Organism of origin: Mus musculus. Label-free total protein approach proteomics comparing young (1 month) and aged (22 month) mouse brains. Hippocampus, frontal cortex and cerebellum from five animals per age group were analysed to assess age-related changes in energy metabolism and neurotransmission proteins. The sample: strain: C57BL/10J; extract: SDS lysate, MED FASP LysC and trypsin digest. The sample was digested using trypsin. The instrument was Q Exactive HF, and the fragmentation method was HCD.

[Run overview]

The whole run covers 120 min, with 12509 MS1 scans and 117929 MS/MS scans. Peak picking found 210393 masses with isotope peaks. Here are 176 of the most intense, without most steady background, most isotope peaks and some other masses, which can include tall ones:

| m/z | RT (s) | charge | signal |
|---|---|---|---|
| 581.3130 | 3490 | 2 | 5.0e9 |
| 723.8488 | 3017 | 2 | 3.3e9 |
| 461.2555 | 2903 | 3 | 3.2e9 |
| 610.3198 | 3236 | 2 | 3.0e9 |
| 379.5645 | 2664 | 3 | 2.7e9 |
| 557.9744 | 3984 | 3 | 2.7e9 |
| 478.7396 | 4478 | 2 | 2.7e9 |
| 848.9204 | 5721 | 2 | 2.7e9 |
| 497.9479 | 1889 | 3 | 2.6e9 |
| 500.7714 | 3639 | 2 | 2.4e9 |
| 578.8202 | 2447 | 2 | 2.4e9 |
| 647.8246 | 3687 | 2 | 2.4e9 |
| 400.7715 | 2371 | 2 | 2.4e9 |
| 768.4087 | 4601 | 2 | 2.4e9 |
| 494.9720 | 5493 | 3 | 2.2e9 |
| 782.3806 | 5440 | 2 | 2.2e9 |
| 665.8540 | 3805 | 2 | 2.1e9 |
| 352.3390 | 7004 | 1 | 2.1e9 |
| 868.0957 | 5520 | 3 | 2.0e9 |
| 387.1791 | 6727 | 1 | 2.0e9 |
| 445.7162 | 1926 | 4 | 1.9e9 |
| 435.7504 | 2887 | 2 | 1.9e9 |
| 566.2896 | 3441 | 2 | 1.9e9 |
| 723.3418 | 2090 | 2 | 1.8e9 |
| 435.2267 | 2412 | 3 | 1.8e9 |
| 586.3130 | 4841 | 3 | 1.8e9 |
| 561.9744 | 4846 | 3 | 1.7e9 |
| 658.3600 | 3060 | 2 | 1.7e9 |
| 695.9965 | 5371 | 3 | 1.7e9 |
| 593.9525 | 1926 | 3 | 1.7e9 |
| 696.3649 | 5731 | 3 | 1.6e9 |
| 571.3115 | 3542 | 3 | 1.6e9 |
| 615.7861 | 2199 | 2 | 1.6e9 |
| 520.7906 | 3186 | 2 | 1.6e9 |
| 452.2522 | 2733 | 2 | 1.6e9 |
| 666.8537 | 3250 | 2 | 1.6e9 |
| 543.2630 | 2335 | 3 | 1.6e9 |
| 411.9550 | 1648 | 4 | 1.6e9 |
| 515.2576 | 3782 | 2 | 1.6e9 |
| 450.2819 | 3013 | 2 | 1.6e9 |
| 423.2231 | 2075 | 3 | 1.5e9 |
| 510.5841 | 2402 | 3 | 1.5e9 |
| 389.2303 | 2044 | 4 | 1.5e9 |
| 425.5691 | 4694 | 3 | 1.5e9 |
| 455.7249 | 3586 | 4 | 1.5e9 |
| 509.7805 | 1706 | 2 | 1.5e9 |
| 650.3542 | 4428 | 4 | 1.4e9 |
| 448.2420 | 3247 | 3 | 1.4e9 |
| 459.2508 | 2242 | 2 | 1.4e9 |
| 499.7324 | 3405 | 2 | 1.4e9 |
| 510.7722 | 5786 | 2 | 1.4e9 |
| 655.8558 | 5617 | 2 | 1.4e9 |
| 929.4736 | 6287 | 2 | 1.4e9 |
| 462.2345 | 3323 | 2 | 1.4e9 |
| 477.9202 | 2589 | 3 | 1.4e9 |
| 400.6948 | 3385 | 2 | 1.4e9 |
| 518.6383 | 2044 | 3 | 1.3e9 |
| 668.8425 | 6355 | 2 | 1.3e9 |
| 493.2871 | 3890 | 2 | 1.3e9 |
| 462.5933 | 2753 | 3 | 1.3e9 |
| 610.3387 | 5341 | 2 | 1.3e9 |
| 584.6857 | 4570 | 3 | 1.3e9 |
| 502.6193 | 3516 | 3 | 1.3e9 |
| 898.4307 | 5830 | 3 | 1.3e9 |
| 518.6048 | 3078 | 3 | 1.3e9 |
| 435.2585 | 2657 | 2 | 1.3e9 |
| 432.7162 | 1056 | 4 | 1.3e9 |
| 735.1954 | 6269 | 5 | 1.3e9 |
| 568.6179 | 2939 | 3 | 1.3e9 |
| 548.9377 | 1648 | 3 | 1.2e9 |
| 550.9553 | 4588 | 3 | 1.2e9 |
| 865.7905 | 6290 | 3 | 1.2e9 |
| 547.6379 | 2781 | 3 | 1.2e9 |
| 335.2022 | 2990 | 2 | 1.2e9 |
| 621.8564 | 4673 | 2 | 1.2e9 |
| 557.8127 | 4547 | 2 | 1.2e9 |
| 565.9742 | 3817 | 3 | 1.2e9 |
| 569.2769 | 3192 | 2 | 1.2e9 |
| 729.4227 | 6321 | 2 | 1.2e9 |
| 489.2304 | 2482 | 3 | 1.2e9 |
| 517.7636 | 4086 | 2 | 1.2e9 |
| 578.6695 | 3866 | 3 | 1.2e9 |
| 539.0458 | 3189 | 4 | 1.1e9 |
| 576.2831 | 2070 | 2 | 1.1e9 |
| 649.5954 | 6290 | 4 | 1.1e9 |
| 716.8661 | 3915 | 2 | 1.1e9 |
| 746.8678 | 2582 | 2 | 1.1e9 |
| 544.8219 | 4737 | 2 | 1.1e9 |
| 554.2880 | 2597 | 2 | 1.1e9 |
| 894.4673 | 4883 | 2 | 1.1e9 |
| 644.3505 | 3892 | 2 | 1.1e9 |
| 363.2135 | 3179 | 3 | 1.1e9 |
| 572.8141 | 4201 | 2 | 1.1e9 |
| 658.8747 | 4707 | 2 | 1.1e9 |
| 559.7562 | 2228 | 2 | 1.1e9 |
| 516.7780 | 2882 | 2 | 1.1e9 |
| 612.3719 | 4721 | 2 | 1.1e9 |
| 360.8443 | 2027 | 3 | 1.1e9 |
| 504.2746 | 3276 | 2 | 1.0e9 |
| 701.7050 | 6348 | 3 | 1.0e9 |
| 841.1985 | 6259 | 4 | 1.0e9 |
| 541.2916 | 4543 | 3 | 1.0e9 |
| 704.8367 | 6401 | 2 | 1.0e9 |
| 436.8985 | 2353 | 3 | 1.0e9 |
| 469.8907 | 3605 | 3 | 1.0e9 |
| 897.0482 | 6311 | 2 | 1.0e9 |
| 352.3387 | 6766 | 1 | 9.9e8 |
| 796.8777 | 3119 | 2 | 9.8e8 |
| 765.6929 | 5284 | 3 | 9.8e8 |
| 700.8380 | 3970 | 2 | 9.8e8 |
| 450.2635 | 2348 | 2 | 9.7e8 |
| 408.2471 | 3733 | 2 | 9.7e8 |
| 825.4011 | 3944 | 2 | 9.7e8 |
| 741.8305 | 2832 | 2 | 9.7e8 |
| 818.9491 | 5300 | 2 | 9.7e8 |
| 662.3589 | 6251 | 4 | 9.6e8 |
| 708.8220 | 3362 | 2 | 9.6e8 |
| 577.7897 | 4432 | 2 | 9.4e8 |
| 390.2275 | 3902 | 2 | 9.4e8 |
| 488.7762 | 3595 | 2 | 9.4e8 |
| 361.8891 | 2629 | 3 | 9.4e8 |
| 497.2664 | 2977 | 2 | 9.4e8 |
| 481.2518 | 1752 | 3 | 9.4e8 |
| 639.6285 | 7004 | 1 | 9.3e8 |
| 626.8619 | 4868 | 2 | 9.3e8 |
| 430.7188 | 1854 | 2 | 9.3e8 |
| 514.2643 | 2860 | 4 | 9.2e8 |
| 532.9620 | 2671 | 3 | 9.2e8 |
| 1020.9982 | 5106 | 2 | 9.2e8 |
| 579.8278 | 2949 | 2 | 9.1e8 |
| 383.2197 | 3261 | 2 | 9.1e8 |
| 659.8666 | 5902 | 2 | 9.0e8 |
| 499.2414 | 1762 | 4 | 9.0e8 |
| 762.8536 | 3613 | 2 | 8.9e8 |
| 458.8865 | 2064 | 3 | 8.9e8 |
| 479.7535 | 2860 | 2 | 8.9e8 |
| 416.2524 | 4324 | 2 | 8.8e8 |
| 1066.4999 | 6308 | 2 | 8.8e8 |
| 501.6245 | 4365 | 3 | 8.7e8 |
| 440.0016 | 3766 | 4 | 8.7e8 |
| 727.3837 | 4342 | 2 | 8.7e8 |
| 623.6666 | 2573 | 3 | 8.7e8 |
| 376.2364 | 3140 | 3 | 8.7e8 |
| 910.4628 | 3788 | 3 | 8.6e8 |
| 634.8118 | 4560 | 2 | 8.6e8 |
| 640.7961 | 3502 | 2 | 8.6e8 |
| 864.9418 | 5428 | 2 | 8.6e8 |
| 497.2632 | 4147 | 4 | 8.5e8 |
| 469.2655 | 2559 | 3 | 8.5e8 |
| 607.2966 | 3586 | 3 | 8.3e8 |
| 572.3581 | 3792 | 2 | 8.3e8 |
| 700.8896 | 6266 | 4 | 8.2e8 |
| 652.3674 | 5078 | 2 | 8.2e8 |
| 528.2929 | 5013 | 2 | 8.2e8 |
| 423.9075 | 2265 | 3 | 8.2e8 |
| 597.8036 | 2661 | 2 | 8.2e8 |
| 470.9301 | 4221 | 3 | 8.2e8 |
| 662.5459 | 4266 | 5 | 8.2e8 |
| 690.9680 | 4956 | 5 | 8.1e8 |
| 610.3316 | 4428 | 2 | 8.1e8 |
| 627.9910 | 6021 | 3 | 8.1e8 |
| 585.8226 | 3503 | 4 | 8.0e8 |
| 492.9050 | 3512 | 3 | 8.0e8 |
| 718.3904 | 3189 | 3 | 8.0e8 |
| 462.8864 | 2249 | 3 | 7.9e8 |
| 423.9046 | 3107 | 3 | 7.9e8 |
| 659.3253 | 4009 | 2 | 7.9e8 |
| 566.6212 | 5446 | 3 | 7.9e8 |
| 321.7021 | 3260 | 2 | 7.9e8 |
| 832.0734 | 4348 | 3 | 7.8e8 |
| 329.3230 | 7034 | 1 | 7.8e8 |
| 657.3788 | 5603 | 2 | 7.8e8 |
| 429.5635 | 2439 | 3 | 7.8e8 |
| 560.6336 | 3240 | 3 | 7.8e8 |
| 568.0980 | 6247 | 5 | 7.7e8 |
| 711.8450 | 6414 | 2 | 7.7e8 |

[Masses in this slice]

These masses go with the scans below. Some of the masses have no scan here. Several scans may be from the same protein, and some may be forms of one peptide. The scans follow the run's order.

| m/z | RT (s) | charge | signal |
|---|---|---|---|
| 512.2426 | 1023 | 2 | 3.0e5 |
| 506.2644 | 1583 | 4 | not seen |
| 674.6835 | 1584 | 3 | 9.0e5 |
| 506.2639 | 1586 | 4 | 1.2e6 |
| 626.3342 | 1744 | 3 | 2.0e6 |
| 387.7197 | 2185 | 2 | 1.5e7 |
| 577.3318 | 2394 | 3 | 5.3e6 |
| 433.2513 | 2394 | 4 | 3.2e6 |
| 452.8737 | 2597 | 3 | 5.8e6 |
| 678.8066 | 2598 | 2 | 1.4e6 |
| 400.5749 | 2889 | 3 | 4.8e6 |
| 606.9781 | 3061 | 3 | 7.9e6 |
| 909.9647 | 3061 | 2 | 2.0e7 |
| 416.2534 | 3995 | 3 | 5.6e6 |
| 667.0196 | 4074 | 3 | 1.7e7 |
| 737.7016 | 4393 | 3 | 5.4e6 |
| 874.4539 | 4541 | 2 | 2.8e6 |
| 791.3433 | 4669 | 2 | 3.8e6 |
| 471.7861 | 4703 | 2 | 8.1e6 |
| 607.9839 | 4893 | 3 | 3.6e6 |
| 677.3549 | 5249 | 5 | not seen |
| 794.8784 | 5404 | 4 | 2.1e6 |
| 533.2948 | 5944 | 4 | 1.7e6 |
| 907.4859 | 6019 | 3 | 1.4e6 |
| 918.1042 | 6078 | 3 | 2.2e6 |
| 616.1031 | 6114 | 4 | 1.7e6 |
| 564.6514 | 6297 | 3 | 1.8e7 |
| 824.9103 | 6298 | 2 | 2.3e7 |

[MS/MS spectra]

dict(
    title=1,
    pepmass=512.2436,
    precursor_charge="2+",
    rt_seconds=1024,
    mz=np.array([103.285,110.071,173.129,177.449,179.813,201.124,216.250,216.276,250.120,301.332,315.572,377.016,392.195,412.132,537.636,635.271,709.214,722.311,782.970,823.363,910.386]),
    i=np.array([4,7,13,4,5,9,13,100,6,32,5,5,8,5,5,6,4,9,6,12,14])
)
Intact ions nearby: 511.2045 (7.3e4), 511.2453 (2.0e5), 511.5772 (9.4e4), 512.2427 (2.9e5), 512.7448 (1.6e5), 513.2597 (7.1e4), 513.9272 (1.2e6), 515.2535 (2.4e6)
ID: LSTSQDAACK
Assignment confidence: 0.99
Other candidates: none found
Matched peaks:
173.13	a2
201.12	b2
250.12	y2
392.20	y4
635.27	y6
722.31	y7
823.36	y8
910.39	y9

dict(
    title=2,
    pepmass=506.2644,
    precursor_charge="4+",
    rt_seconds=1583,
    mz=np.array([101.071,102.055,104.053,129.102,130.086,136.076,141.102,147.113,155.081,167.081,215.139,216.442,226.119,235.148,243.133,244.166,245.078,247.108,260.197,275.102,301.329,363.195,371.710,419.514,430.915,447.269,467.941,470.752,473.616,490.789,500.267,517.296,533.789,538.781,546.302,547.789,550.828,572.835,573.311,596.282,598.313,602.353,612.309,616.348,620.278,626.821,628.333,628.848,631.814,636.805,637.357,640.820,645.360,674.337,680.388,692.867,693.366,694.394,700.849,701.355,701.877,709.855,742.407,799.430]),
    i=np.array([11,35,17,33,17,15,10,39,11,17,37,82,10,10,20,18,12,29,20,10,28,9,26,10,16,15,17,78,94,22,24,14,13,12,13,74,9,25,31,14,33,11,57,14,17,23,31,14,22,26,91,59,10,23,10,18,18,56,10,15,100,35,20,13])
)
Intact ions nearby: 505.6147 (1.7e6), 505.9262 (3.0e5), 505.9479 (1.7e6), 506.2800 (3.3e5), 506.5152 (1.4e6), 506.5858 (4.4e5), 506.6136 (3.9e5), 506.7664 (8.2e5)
ID: SRGPVGRTEPGEGPQQEIK
Assignment confidence: 0.90
Other candidates: none found
Matched peaks:
101.07	immonium Q
102.06	immonium E
129.10	y1-18
130.09	y1-17
147.11	y1
260.20	y2
363.20	y6-17^2
371.71	y6^2
470.75	b9^2
500.27	y4-17
517.30	y4
538.78	b11-18^2
547.79	b11^2
612.31	b12^2
628.33	y5-17
631.81	b13-18^2
640.82	b13^2
645.36	y5
742.41	y6
799.43	y7

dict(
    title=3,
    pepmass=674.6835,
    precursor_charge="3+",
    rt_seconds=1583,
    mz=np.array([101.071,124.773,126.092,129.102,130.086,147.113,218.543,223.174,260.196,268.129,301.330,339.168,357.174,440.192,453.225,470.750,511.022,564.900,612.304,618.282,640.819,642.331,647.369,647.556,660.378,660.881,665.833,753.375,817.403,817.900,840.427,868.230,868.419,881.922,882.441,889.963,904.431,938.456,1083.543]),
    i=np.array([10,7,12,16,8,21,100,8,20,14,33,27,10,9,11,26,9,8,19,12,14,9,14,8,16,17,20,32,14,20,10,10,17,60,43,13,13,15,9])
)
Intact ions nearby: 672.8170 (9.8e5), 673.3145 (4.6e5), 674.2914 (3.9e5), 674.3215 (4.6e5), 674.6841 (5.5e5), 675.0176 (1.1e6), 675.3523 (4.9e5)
The same neutral mass as scan 2, in a different charge state and at about the same time. Recurring here: that scan's b9^2, b12^2, b13^2, y1 and y2.
ID: SRGPVGRTEPGEGPQQEIK
Assignment confidence: 0.90
Other candidates: none found
Matched peaks:
101.07	immonium Q
129.10	y1-18
130.09	y1-17
147.11	y1
260.20	y2
470.75	b9^2
612.30	b12^2
640.82	b13^2
753.38	b15^2
817.40	b16^2
817.90	b16^2 13C
881.92	b17^2

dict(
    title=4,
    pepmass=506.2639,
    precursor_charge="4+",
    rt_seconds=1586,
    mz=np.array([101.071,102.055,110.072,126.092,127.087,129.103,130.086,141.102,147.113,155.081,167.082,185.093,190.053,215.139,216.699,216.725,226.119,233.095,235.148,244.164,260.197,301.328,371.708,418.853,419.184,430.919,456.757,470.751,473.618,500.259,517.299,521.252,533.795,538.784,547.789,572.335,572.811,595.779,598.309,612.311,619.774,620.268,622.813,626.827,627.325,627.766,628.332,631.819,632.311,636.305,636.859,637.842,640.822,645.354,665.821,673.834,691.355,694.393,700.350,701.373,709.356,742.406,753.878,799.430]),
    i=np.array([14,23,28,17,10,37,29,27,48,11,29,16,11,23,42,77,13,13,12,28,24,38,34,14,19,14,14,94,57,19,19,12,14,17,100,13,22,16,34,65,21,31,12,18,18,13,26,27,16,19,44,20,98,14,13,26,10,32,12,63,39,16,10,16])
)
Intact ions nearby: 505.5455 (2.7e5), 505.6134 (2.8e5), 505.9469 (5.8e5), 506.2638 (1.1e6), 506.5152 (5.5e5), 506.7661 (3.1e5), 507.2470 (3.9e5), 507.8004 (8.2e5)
Same precursor as scan 2 and at about the same time. The peaks in common include that scan's b13^2, y1, y2, y4, y5, y6, y6^2 and y7.
ID: SRGPVGRTEPGEGPQQEIK
Assignment confidence: 0.90
Other candidates: none found
Matched peaks:
101.07	immonium Q
102.06	immonium E
129.10	y1-18
130.09	y1-17
147.11	y1
260.20	y2
371.71	y6^2
470.75	b9^2
517.30	y4
538.78	b11-18^2
547.79	b11^2
612.31	b12^2
628.33	y5-17
631.82	b13-18^2
632.31	b13-17^2
640.82	b13^2
645.35	y5
742.41	y6
799.43	y7

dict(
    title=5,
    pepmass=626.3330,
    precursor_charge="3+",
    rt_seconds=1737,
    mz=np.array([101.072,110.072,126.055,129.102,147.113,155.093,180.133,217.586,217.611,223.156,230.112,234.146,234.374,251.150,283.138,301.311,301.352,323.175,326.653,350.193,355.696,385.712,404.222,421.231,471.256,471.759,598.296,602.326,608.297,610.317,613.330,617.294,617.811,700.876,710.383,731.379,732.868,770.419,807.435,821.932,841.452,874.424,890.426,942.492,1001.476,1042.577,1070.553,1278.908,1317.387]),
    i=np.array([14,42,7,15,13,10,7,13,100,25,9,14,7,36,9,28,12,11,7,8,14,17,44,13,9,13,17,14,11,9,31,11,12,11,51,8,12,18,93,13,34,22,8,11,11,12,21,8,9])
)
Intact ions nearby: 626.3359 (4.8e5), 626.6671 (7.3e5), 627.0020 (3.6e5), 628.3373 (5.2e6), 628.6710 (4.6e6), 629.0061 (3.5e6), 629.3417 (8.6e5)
ID: TSRAVSPAATQPPPPSGAGK
Assignment confidence: 0.99
Other candidates: none found
Matched peaks:
101.07	immonium Q
129.10	y1-18
147.11	y1
230.11	TQ internal
350.19	b7^2
355.70	y8^2
385.71	b8^2
404.22	y9^2
421.23	b9^2
471.76	b10^2
602.33	b6
613.33	y7
710.38	y8
731.38	y16^2
770.42	b8
807.44	y9
841.45	b9
942.49	b10
1070.55	b11

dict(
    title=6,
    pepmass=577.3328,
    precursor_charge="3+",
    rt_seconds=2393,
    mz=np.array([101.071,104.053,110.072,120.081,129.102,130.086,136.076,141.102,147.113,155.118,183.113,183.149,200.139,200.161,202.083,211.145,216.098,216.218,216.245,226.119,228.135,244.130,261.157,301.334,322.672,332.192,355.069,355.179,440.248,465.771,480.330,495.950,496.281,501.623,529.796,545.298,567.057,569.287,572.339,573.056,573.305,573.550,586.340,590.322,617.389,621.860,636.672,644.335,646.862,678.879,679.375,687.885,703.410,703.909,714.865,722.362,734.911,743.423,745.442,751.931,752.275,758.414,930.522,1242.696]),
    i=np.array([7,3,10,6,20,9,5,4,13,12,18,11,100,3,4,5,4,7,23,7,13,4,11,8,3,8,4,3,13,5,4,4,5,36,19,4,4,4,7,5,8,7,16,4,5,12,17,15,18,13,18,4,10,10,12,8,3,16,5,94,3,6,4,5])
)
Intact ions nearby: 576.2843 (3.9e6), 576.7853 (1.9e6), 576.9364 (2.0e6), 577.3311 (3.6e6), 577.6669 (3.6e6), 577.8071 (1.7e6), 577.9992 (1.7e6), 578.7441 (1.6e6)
ID: NLPILRHQGQQLANK
Assignment confidence: 0.99
Other candidates: none found
Matched peaks:
101.07	immonium Q
110.07	immonium H
129.10	y1-18
130.09	y1-17
147.11	y1
183.15	LP-28 internal
200.14	a2
211.15	LP internal
228.14	b2
244.13	y2-17
261.16	y2
332.19	y3
480.33	PILR internal
501.62	y13^3
590.32	y10^2
617.39	PILRH internal
646.86	y11^2
703.41	y12^2
703.91	y12^2 13C
743.42	y13-17^2
745.44	PILRHQ internal
751.93	y13^2
758.41	y7

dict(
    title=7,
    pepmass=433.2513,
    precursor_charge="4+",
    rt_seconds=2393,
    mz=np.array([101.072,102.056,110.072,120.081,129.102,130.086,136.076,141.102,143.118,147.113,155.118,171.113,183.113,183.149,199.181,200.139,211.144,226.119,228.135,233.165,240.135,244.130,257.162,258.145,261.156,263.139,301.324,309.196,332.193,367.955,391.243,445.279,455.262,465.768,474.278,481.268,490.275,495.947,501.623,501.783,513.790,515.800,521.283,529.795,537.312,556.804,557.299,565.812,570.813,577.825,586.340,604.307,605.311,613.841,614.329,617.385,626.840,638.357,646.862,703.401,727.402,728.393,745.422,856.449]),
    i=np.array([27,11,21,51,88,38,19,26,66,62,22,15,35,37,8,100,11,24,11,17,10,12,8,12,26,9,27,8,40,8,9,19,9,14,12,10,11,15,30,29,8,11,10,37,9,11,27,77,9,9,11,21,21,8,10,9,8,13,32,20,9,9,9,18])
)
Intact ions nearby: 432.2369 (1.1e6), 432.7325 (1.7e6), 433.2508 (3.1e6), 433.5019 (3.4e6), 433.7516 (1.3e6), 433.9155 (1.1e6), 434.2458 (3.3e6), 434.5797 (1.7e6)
The same neutral mass as scan 6, at another charge and at about the same time. Shared peaks include scan 6's b2, y1, y2, y3, y11^2, y12^2 and y13^3.
ID: NLPILRHQGQQLANK
Assignment confidence: 0.99
Other candidates: none found
Matched peaks:
101.07	immonium Q
110.07	immonium H
129.10	y1-18
130.09	y1-17
147.11	y1
200.14	a2
228.14	b2
244.13	y2-17
261.16	y2
332.19	y3
445.28	y4
501.62	y13^3
570.81	b10-17^2
617.39	PILRH internal
646.86	y11^2
703.40	y12^2

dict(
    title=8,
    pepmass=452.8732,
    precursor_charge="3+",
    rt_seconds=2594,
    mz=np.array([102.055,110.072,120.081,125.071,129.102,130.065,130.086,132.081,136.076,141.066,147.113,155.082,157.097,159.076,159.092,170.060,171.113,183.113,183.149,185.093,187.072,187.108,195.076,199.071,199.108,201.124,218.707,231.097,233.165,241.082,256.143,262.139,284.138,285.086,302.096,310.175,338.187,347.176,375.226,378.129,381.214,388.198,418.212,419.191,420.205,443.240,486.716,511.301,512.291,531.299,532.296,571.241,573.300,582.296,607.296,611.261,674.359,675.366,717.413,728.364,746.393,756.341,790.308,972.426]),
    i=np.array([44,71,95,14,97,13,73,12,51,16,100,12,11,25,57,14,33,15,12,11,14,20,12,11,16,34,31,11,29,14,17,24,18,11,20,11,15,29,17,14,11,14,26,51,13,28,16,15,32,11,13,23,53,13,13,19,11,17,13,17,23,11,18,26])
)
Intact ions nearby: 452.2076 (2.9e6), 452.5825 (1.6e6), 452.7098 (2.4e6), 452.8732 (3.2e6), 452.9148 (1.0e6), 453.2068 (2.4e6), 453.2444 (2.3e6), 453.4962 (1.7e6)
ID: TPWDETDHIDK
Assignment confidence: 0.99
Other candidates: none found
Matched peaks:
102.06	immonium E
110.07	immonium H
129.10	y1-18
130.09	y1-17
147.11	y1
159.09	immonium W
171.11	a2
199.11	b2
262.14	y2
375.23	y3
419.19	y10^3
420.21	y7-18^2
486.72	y8^2
571.24	y9-17^2
728.36	y6
972.43	y8

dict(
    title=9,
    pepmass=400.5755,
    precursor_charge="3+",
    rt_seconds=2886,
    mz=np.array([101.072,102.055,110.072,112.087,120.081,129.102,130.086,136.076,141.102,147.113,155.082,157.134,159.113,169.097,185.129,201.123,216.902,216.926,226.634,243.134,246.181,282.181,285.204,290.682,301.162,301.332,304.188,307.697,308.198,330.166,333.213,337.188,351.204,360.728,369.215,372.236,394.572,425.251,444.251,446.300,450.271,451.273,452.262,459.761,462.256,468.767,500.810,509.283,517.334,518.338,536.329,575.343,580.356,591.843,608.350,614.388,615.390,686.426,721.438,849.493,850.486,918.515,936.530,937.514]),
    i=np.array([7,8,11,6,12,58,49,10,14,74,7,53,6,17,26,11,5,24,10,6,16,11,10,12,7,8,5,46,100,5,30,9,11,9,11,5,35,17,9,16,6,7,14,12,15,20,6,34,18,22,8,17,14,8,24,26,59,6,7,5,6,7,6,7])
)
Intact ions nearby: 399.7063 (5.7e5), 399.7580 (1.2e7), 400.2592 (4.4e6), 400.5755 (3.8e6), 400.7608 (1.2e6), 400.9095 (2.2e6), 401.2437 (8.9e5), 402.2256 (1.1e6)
ID: QALRGVLESVK
Assignment confidence: 0.99
Other candidates: none found
Matched peaks:
101.07	a1
102.06	immonium E
112.09	immonium R-17
129.10	y1-18
130.09	y1-17
147.11	y1
226.63	b4-17^2
246.18	y2
304.19	b6-18^2
330.17	LES internal
333.21	y3
360.73	b7-18^2
394.57	prec-18^3
425.25	b8-18^2
451.27	b4-18
452.26	b4-17
462.26	y4
468.77	b9-18^2
500.81	y9^2
509.28	b5-17
536.33	y10^2
575.34	y5
608.35	b6-17
721.44	b7-17
849.49	b8-18
850.49	b8-17
936.53	b9-18
937.51	b9-17
Looks chimeric with: LAPALSVK, charge 2, m/z 399.76; its peaks: b2 185.13, b3 282.18, y4 446.30, y5 517.33, y6 614.39

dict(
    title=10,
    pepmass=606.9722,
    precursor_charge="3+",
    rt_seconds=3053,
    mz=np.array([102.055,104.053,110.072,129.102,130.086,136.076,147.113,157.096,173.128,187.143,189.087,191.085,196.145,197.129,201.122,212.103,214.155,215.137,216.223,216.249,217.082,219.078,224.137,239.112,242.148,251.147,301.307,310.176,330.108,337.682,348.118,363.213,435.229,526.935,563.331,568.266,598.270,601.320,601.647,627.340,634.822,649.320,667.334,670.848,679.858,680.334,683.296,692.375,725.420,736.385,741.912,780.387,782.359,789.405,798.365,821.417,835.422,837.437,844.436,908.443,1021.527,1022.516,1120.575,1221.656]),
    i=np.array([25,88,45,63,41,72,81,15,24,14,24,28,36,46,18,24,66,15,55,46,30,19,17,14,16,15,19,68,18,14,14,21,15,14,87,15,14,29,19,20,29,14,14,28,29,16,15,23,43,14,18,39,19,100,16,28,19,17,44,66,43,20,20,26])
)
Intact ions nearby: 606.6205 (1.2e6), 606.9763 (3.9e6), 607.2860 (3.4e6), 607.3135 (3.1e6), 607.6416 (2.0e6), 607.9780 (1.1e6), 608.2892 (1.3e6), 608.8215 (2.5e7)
ID: MSEIHTVLSEEPRYK
Assignment confidence: 0.99
Other candidates: none found
Matched peaks:
102.06	immonium E
104.05	immonium M
110.07	immonium H
129.10	y1-18
130.09	y1-17
136.08	immonium Y
147.11	y1
173.13	TV-28 internal
189.09	SE-28 internal
191.09	a2
201.12	TV internal
217.08	SE internal
219.08	b2
239.11	HT internal
310.18	y2
330.11	b3-18
337.68	y5-18^2
348.12	b3
563.33	y4
598.27	b5
670.85	y11-18^2
679.86	y11^2
692.38	y5
736.39	y12^2
821.42	y6
835.42	y14-18^2
844.44	y14^2
908.44	y7
1021.53	y8
1221.66	y10

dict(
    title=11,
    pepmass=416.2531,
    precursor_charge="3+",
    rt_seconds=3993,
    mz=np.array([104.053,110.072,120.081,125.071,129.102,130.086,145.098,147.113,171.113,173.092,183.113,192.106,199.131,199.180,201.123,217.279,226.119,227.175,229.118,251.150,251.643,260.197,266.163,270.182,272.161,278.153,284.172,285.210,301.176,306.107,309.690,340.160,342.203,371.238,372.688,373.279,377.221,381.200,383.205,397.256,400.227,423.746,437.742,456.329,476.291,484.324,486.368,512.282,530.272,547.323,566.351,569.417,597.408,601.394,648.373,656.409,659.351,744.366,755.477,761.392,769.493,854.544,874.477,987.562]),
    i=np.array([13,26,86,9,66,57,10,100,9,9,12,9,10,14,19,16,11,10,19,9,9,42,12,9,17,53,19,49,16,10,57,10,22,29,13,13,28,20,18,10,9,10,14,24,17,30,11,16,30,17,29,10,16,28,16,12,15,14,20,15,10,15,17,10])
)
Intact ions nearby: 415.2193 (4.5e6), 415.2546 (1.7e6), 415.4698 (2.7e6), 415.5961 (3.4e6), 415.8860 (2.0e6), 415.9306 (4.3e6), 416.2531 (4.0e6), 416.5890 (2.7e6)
ID: KRDFVDLIIK
Assignment confidence: 0.90
Other candidates: none found
Matched peaks:
120.08	immonium F
129.10	y1-18
130.09	y1-17
147.11	y1
192.11	b3-17^2
260.20	y2
342.20	DLI internal
372.69	b6-17^2
373.28	y3
381.20	b6^2
383.21	b3-17
400.23	b3
437.74	b7^2
486.37	y4
530.27	b4-17
601.39	y5
744.37	b6-17
761.39	b6
874.48	b7
987.56	b8
Looks chimeric with: ITRLITAVVMK, charge 3, m/z 415.60; its peaks: y2 278.15, b3 371.24, y3 377.22, y4 476.29, b4 484.32, y5 547.32, b5 597.41, y6 648.37, b7 769.49

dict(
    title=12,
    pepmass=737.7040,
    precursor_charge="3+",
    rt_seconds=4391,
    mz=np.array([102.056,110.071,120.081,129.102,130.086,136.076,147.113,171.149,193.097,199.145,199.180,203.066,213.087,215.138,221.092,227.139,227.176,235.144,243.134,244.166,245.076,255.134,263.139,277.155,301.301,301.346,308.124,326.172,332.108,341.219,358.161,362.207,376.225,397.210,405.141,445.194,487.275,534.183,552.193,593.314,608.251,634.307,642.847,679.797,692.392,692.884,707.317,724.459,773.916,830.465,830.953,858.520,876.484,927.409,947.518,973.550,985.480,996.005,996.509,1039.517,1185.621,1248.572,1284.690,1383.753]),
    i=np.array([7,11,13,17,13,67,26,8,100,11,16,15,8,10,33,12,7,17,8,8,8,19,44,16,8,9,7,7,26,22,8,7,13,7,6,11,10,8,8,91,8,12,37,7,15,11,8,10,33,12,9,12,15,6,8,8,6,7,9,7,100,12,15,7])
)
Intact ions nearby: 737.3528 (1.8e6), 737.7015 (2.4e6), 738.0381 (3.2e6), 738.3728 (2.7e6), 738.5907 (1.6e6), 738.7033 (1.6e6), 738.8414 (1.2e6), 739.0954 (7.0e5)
ID: GYSDEIYVVPDDSQNRIIK
Assignment confidence: 0.99
Other candidates: none found
Matched peaks:
102.06	immonium E
129.10	y1-18
130.09	y1-17
136.08	immonium Y
147.11	y1
171.15	VV-28 internal
193.10	a2
199.15	VV internal
199.18	II-28 internal
203.07	SD internal
213.09	PD internal
215.14	EI-28 internal
221.09	b2
227.18	II internal
235.14	YV-28 internal
243.13	EI internal
245.08	DE internal
263.14	YV internal
277.16	IY internal
308.12	b3
332.11	SDE internal
358.16	DEI internal
362.21	YVV internal
376.23	IYV internal
405.14	b4-18
445.19	SDEI internal
487.28	y8^2
534.18	b5-18
552.19	b5
593.31	y10^2
642.85	y11^2
773.92	y13^2
858.52	y7
927.41	b8
973.55	y8
996.01	y17^2
996.51	y17^2 13C
1185.62	y10
1284.69	y11
1383.75	y12

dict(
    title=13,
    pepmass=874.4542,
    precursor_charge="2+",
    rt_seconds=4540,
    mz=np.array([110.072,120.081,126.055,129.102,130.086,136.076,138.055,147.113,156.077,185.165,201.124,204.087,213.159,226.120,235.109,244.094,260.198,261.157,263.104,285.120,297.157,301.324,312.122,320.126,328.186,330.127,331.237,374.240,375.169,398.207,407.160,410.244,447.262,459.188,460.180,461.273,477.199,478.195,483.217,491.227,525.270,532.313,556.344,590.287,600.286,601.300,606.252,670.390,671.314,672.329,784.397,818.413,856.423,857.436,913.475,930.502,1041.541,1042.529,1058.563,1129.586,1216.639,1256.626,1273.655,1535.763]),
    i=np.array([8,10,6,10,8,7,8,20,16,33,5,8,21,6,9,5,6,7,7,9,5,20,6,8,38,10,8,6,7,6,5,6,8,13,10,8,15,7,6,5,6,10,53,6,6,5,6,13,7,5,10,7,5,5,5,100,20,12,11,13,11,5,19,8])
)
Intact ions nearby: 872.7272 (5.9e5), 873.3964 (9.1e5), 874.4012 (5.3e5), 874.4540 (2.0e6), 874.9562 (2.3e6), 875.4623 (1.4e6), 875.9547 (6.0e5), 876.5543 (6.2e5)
ID: IVDFGSAQPYNPQALK
Assignment confidence: 0.99
Other candidates: none found
Matched peaks:
120.08	immonium F
129.10	y1-18
130.09	y1-17
136.08	immonium Y
147.11	y1
185.17	a2
213.16	b2
226.12	QP internal
235.11	DF-28 internal
260.20	y2
263.10	DF internal
297.16	AQP internal
320.13	DFG internal
328.19	b3
331.24	y3
375.17	PYN internal
407.16	DFGS internal
556.34	y5
601.30	b6-18
670.39	y6
671.31	PYNPQA internal
672.33	b7-18
818.41	b8
913.48	y8-17
930.50	y8
1041.54	y9-17
1058.56	y9
1129.59	y10
1216.64	y11
1256.63	y12-17
1273.66	y12
1535.76	y14

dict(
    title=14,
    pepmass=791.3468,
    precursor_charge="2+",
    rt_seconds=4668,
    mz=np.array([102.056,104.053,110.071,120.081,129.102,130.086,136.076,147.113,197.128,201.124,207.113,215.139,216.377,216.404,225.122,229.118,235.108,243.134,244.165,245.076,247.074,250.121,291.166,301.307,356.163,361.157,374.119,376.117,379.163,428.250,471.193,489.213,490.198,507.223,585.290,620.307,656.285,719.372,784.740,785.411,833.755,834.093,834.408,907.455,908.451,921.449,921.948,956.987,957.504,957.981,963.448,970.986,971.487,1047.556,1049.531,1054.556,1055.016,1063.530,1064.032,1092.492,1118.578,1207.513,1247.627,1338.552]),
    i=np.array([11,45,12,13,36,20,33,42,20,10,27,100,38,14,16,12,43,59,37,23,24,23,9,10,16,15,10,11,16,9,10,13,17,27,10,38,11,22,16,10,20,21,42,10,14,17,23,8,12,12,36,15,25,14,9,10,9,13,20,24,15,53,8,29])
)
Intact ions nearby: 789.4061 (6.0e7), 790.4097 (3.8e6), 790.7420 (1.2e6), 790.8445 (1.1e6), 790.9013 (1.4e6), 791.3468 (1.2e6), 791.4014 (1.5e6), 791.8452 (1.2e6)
ID: ELMDEEDVLQECK at M+1
Assignment confidence: 0.99
Other candidates: none found
Matched peaks:
102.06	a1
104.05	immonium M
129.10	y1-18
130.09	y1-17
147.11	y1
215.14	a2
225.12	b2-18
243.13	b2
245.08	DE internal
247.07	MD internal
250.12	y2
356.16	b3-18
361.16	y3-18
374.12	DEE internal
376.12	MDE internal
379.16	y3
471.19	b4-18
489.21	y4-18
490.20	y4-17
507.22	y4
620.31	y5
719.37	y6
834.41	y7
963.45	y8
1092.49	y9
1207.51	y10
1338.55	y11

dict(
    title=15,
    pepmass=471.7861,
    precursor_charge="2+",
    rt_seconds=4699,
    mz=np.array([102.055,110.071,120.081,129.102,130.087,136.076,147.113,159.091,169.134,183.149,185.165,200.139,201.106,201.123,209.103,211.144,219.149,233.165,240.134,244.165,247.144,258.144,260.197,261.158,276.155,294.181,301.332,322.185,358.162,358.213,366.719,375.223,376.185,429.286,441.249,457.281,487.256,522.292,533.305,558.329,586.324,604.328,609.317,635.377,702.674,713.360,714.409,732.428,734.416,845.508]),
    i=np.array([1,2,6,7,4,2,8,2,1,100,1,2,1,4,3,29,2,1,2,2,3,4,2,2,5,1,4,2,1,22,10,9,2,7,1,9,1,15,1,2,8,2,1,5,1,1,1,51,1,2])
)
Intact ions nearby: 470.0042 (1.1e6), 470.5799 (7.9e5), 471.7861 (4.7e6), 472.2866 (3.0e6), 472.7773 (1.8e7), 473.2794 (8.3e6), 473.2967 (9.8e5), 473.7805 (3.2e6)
ID: PIPLFVEK
Assignment confidence: 0.99
Other candidates: none found
Matched peaks:
102.06	immonium E
120.08	immonium F
129.10	y1-18
130.09	y1-17
147.11	y1
183.15	a2
211.14	b2
219.15	FV-28 internal
233.17	LF-28 internal
247.14	FV internal
258.14	y2-18
261.16	LF internal
276.16	y2
358.21	PLF internal
366.72	y6^2
375.22	y3
376.19	FVE internal
457.28	PLFV internal
522.29	y4
586.32	PLFVE internal
635.38	y5
732.43	y6
845.51	y7

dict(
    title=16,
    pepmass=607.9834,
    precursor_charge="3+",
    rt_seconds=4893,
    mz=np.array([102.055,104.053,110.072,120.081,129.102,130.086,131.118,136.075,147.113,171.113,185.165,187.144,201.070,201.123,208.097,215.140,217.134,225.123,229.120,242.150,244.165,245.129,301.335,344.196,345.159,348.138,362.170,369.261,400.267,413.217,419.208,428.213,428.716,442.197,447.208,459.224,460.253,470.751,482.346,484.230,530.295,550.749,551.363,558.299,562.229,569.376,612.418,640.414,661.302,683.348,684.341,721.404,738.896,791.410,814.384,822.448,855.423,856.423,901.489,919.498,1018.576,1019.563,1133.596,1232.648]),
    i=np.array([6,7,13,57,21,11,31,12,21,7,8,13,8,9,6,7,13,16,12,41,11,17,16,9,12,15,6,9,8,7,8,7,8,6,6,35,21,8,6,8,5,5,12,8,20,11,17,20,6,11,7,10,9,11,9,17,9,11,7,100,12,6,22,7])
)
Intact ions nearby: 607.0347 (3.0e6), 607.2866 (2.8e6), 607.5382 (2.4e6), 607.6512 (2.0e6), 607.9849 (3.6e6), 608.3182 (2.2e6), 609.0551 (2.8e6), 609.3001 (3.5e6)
ID: LQCPFVDVPTGTYPRK at M+1
Assignment confidence: 0.99
Other candidates: none found
Matched peaks:
120.08	immonium F
129.10	y1-18
130.09	y1-17
136.08	immonium Y
147.11	y1
201.07	CP internal
217.13	PF-28 internal
225.12	b2-17
242.15	b2
245.13	PF internal
344.20	PFV internal
345.16	b3
348.14	CPF internal
362.17	FVD internal
400.27	y3
447.21	CPFV internal
459.22	PFVD internal
460.25	y8^2
558.30	y10-18^2
721.40	y6
738.90	y13^2
822.45	y7
901.49	y8-18
919.50	y8
1018.58	y9
1133.60	y10

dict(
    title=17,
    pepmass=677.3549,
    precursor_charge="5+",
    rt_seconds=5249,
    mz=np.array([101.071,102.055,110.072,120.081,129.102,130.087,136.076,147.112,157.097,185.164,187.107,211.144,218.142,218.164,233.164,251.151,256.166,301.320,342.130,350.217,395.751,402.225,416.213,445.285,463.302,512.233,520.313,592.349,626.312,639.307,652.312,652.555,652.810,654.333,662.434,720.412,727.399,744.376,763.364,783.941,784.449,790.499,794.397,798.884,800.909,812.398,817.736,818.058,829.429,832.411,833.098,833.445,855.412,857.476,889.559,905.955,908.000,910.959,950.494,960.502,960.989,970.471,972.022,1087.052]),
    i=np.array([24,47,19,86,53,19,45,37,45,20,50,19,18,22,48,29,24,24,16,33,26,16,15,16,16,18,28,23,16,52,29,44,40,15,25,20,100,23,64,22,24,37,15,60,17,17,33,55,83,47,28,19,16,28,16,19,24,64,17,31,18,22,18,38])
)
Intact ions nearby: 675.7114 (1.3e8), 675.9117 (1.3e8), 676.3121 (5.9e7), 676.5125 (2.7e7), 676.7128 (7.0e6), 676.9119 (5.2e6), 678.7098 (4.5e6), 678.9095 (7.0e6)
ID: IHVIEQTEFIDDQTFLPHRSTNLQPYIK
Assignment confidence: 0.99
Other candidates: none found
Matched peaks:
101.07	immonium Q
102.06	immonium E
110.07	immonium H
120.08	immonium F
129.10	y1-18
130.09	y1-17
136.08	immonium Y
147.11	y1
251.15	b2
350.22	b3
402.23	b7-18^2
416.21	STNL internal
463.30	b4
520.31	y4
592.35	b5
654.33	b11-18^2
727.40	y12^2
783.94	y13^2
784.45	y13^2 13C
857.48	y14^2
908.00	y15^2
950.49	b8
972.02	y16^2
1087.05	y18^2

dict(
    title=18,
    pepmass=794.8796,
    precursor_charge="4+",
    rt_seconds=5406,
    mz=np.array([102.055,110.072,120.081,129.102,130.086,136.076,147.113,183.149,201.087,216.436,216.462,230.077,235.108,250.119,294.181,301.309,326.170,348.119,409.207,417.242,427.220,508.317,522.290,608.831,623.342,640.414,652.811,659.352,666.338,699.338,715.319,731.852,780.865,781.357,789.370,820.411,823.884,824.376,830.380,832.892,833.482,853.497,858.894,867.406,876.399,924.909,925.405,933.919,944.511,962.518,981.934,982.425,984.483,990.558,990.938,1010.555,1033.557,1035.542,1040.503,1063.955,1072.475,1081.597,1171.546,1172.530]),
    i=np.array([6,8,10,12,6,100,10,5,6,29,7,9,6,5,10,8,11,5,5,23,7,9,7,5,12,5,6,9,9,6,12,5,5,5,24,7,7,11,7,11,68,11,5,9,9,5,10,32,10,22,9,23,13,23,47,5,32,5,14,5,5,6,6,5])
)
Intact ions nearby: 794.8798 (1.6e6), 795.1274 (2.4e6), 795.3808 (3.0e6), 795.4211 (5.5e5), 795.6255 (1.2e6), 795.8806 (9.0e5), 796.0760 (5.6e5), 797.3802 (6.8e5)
ID: QTSRVPLAHPEDMDSSDNYAEPLDTIFK
Assignment confidence: 0.98
Other candidates: none found
Matched peaks:
102.06	immonium E
110.07	immonium H
120.08	immonium F
129.10	y1-18
130.09	y1-17
136.08	immonium Y
147.11	y1
201.09	AE internal
230.08	DN internal
235.11	YA internal
294.18	y2
326.17	PLD internal
417.24	y7^2
427.22	PLDT internal
508.32	y4
608.83	b11^2
623.34	y5
666.34	b12^2
715.32	b19^3
731.85	b13^2
780.87	b14-17^2
789.37	b14^2
823.88	b15-18^2
824.38	b15-17^2
832.89	b15^2
833.48	y7
853.50	b8
867.41	b16-18^2
876.40	b16^2
924.91	b17-18^2
925.41	b17-17^2
933.92	b17^2
944.51	y8-18
962.52	y8
981.93	b18-18^2
982.43	b18-17^2
990.56	b9
990.94	b18^2
1033.56	y9
1063.96	b19-17^2
1072.48	b19^2
1172.53	b21^2

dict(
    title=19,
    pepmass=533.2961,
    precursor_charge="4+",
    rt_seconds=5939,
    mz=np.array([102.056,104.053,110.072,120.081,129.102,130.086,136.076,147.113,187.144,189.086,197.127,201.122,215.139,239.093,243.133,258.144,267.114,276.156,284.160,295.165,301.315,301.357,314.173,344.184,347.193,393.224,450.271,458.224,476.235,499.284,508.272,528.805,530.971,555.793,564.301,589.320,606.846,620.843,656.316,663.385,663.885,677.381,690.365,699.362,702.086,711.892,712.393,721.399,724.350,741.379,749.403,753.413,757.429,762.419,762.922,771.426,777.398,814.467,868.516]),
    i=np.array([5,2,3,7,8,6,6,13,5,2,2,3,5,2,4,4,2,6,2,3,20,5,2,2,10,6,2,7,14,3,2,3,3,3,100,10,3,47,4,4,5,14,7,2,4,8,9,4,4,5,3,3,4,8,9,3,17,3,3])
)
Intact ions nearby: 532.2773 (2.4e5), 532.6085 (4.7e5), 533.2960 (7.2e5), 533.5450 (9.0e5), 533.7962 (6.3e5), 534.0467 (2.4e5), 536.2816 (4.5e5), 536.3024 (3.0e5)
ID: INDRRIPFDLLSTLEAEK
Assignment confidence: 0.99
Other candidates: none found
Matched peaks:
102.06	immonium E
120.08	immonium F
129.10	y1-18
130.09	y1-17
147.11	y1
187.14	TL-28 internal
189.09	ST internal
197.13	TL-18 internal
201.12	LS internal
215.14	TL internal
243.13	LE internal
258.14	y2-18
276.16	y2
295.17	y5^2
314.17	LEA internal
344.18	TLE internal
347.19	y3
458.22	y4-18
476.24	y4
555.79	b9-17^2
564.30	b9^2
589.32	y5
620.84	b10^2
677.38	b11^2
690.37	y6
711.89	b12-18^2
712.39	b12-17^2
762.42	b13-18^2
762.92	b13-18^2 13C
771.43	b13^2
777.40	y7

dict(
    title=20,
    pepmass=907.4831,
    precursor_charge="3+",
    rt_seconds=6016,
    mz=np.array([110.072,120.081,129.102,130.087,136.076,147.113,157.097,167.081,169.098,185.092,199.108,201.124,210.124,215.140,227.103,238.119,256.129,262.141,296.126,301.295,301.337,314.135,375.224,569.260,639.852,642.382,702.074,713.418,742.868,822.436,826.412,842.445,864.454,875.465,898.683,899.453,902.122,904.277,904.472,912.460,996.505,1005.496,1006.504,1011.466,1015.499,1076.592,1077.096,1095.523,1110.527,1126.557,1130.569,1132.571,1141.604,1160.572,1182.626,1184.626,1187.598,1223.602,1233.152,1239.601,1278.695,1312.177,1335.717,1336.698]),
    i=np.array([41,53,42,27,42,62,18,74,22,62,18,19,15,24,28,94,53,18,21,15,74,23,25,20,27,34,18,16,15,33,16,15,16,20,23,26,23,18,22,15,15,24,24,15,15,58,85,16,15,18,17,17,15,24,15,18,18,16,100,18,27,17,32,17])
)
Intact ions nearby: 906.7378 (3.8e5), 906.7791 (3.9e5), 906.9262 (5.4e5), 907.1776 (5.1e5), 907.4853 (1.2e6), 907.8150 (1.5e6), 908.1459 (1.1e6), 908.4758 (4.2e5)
ID: PSAPSEPVQLLEHGPPLEEAPAVLDK
Assignment confidence: 0.90
Other candidates: none found
Matched peaks:
110.07	immonium H
129.10	y1-18
130.09	y1-17
147.11	y1
157.10	a2
167.08	b2-18
169.10	AP internal
185.09	b2
199.11	EP-28 internal
227.10	EP internal
238.12	b3-18
256.13	b3
262.14	y2
296.13	PSE-18 internal
314.14	PSE internal
375.22	y3
569.26	b6
639.85	y12^2
642.38	y6
713.42	y7
822.44	y23^3
875.47	b17^2
1076.59	y20^2
1077.10	y20^2 13C
1184.63	y22^2
1233.15	y23^2
1278.70	y12
1312.18	y25^2
1335.72	y13

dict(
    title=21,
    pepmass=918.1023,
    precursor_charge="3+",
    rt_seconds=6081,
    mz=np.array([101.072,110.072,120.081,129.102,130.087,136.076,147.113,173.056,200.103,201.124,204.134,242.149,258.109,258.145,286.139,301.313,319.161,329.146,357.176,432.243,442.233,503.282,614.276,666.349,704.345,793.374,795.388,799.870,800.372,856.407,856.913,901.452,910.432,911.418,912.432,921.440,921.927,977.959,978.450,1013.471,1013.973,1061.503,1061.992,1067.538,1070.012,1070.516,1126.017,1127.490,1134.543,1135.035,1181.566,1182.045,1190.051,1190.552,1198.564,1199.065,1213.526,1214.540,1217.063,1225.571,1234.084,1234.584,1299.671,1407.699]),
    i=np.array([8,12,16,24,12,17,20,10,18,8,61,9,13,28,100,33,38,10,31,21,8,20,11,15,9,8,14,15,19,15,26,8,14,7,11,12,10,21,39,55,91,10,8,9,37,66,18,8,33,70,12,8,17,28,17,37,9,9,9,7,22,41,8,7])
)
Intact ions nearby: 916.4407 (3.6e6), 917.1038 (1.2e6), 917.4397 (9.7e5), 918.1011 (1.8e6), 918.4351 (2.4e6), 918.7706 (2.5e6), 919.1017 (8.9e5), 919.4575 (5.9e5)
ID: DGLAQELANEIRTQSTDDEYALDGK
Assignment confidence: 0.99
Other candidates: none found
Matched peaks:
101.07	immonium Q
129.10	y1-18
130.09	y1-17
136.08	immonium Y
147.11	y1
173.06	b2
200.10	AQ internal
204.13	y2
242.15	GLA internal
258.11	QE internal
258.15	a3
286.14	b3
319.16	y3
329.15	AQE internal
357.18	b4
432.24	y4
442.23	LAQE internal
503.28	y5
614.28	b6
666.35	y6
795.39	y7
799.87	y14^2
800.37	y14^2 13C
856.41	y15^2
856.91	y15^2 13C
912.43	b9
977.96	y17^2
1013.47	y18^2
1013.97	y18^2 13C
1061.50	y19-17^2
1070.01	y19^2
1070.52	y19^2 13C
1126.02	y20-17^2
1134.54	y20^2
1135.04	y20^2 13C
1190.05	y21-17^2
1190.55	y21-17^2 13C
1198.56	y21^2
1199.07	y21^2 13C
1213.53	y11
1225.57	y22-17^2
1234.08	y22^2
1234.58	y22^2 13C

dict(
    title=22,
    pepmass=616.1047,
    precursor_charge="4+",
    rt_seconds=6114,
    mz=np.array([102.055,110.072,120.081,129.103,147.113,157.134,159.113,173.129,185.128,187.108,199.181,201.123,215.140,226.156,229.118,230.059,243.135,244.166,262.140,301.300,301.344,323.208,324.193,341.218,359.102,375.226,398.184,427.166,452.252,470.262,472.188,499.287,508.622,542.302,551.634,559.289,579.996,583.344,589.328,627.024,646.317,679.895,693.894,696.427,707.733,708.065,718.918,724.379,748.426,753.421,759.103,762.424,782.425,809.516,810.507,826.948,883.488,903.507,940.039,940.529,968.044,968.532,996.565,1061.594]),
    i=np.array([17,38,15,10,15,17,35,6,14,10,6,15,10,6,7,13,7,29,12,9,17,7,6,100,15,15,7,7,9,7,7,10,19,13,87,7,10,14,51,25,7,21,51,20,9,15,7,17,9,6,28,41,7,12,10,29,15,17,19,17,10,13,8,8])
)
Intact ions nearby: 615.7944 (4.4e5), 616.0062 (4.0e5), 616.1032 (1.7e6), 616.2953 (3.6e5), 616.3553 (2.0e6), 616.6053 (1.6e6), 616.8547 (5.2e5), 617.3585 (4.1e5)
ID: SVLEAIRGRLGSFHELLLEPPK
Assignment confidence: 0.90
Other candidates: none found
Matched peaks:
102.06	immonium E
110.07	immonium H
120.08	immonium F
129.10	y1-18
147.11	y1
157.13	AI-28 internal
159.11	a2
185.13	AI internal
187.11	b2
215.14	LE-28 internal
226.16	y2-18
243.14	LE internal
244.17	y2
323.21	y3-18
324.19	y3-17
341.22	y3
452.25	y4-18
470.26	y4
508.62	b14^3
551.63	b15^3
583.34	y5
589.33	b16^3
627.02	b17^3
693.89	b13^2
696.43	y6
707.73	b19^3
708.07	b19^3 13C
753.42	b14-18^2
759.10	y20^3
762.42	b14^2
809.52	y7
826.95	b15^2
883.49	b16^2
940.04	b17^2
996.57	b18^2

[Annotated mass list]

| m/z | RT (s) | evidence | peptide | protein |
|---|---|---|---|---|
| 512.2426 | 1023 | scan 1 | LSTSQDAACK | Ppp6r3 |
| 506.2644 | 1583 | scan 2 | SRGPVGRTEPGEGPQQEIK | Speg |
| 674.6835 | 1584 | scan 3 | SRGPVGRTEPGEGPQQEIK | Speg |
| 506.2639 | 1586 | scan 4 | SRGPVGRTEPGEGPQQEIK | Speg |
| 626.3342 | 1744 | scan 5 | TSRAVSPAATQPPPPSGAGK | Speg |
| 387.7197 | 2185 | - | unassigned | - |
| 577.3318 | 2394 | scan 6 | NLPILRHQGQQLANK | Arhgap5 |
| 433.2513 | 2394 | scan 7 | NLPILRHQGQQLANK | Arhgap5 |
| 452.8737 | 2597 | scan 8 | TPWDETDHIDK | Arhgap5 |
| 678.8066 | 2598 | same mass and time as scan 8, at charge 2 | TPWDETDHIDK | Arhgap5 |
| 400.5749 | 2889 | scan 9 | QALRGVLESVK | Arhgap5 |
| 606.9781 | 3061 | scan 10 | MSEIHTVLSEEPRYK | Arhgap5 |
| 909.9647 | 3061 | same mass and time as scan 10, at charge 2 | MSEIHTVLSEEPRYK | Arhgap5 |
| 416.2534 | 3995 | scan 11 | KRDFVDLIIK | Ppp6r3 |
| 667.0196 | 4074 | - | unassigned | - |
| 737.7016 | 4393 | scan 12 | GYSDEIYVVPDDSQNRIIK | Arhgap5 |
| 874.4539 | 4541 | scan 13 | IVDFGSAQPYNPQALK | Speg |
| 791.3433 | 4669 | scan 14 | ELMDEEDVLQECK at M+1 | Ppp6r3 |
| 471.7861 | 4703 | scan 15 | PIPLFVEK | Arhgap5 |
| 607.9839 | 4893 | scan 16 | LQCPFVDVPTGTYPRK at M+1 | Arhgap5 |
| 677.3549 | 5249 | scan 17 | IHVIEQTEFIDDQTFLPHRSTNLQPYIK | Arhgap5 |
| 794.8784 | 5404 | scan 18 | QTSRVPLAHPEDMDSSDNYAEPLDTIFK | a variant or close relative of Arhgap5 |
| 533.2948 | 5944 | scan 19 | INDRRIPFDLLSTLEAEK | Arhgap5 |
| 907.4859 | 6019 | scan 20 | PSAPSEPVQLLEHGPPLEEAPAVLDK | Speg |
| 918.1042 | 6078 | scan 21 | DGLAQELANEIRTQSTDDEYALDGK | Arhgap5 |
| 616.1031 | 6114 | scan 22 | SVLEAIRGRLGSFHELLLEPPK | Ppp6r3 |
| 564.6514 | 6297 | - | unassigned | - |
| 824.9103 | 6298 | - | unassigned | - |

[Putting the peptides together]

- Scans 1, 11, 14 and 22: 4 peptides of Serine/threonine-protein phosphatase 6 regulatory subunit 3 (Ppp6r3, Q922D4). These scans cover residues 26-38, 146-155, 304-325 and 793-802 of its 844 residues.
- Scans 2, 3, 4, 5, 13 and 20: 4 peptides of Striated muscle-specific serine/threonine-protein kinase (Speg, Q62407). These scans cover residues 549-568, 578-596, 1375-1400 and 3096-3111 of its 3262 residues.
- Scans 6, 7, 8, 9, 10, 12, 15, 16, 17, 18, 19 and 21: 11 peptides of Rho GTPase-activating protein 5 (Arhgap5, P97393) or of its close relatives.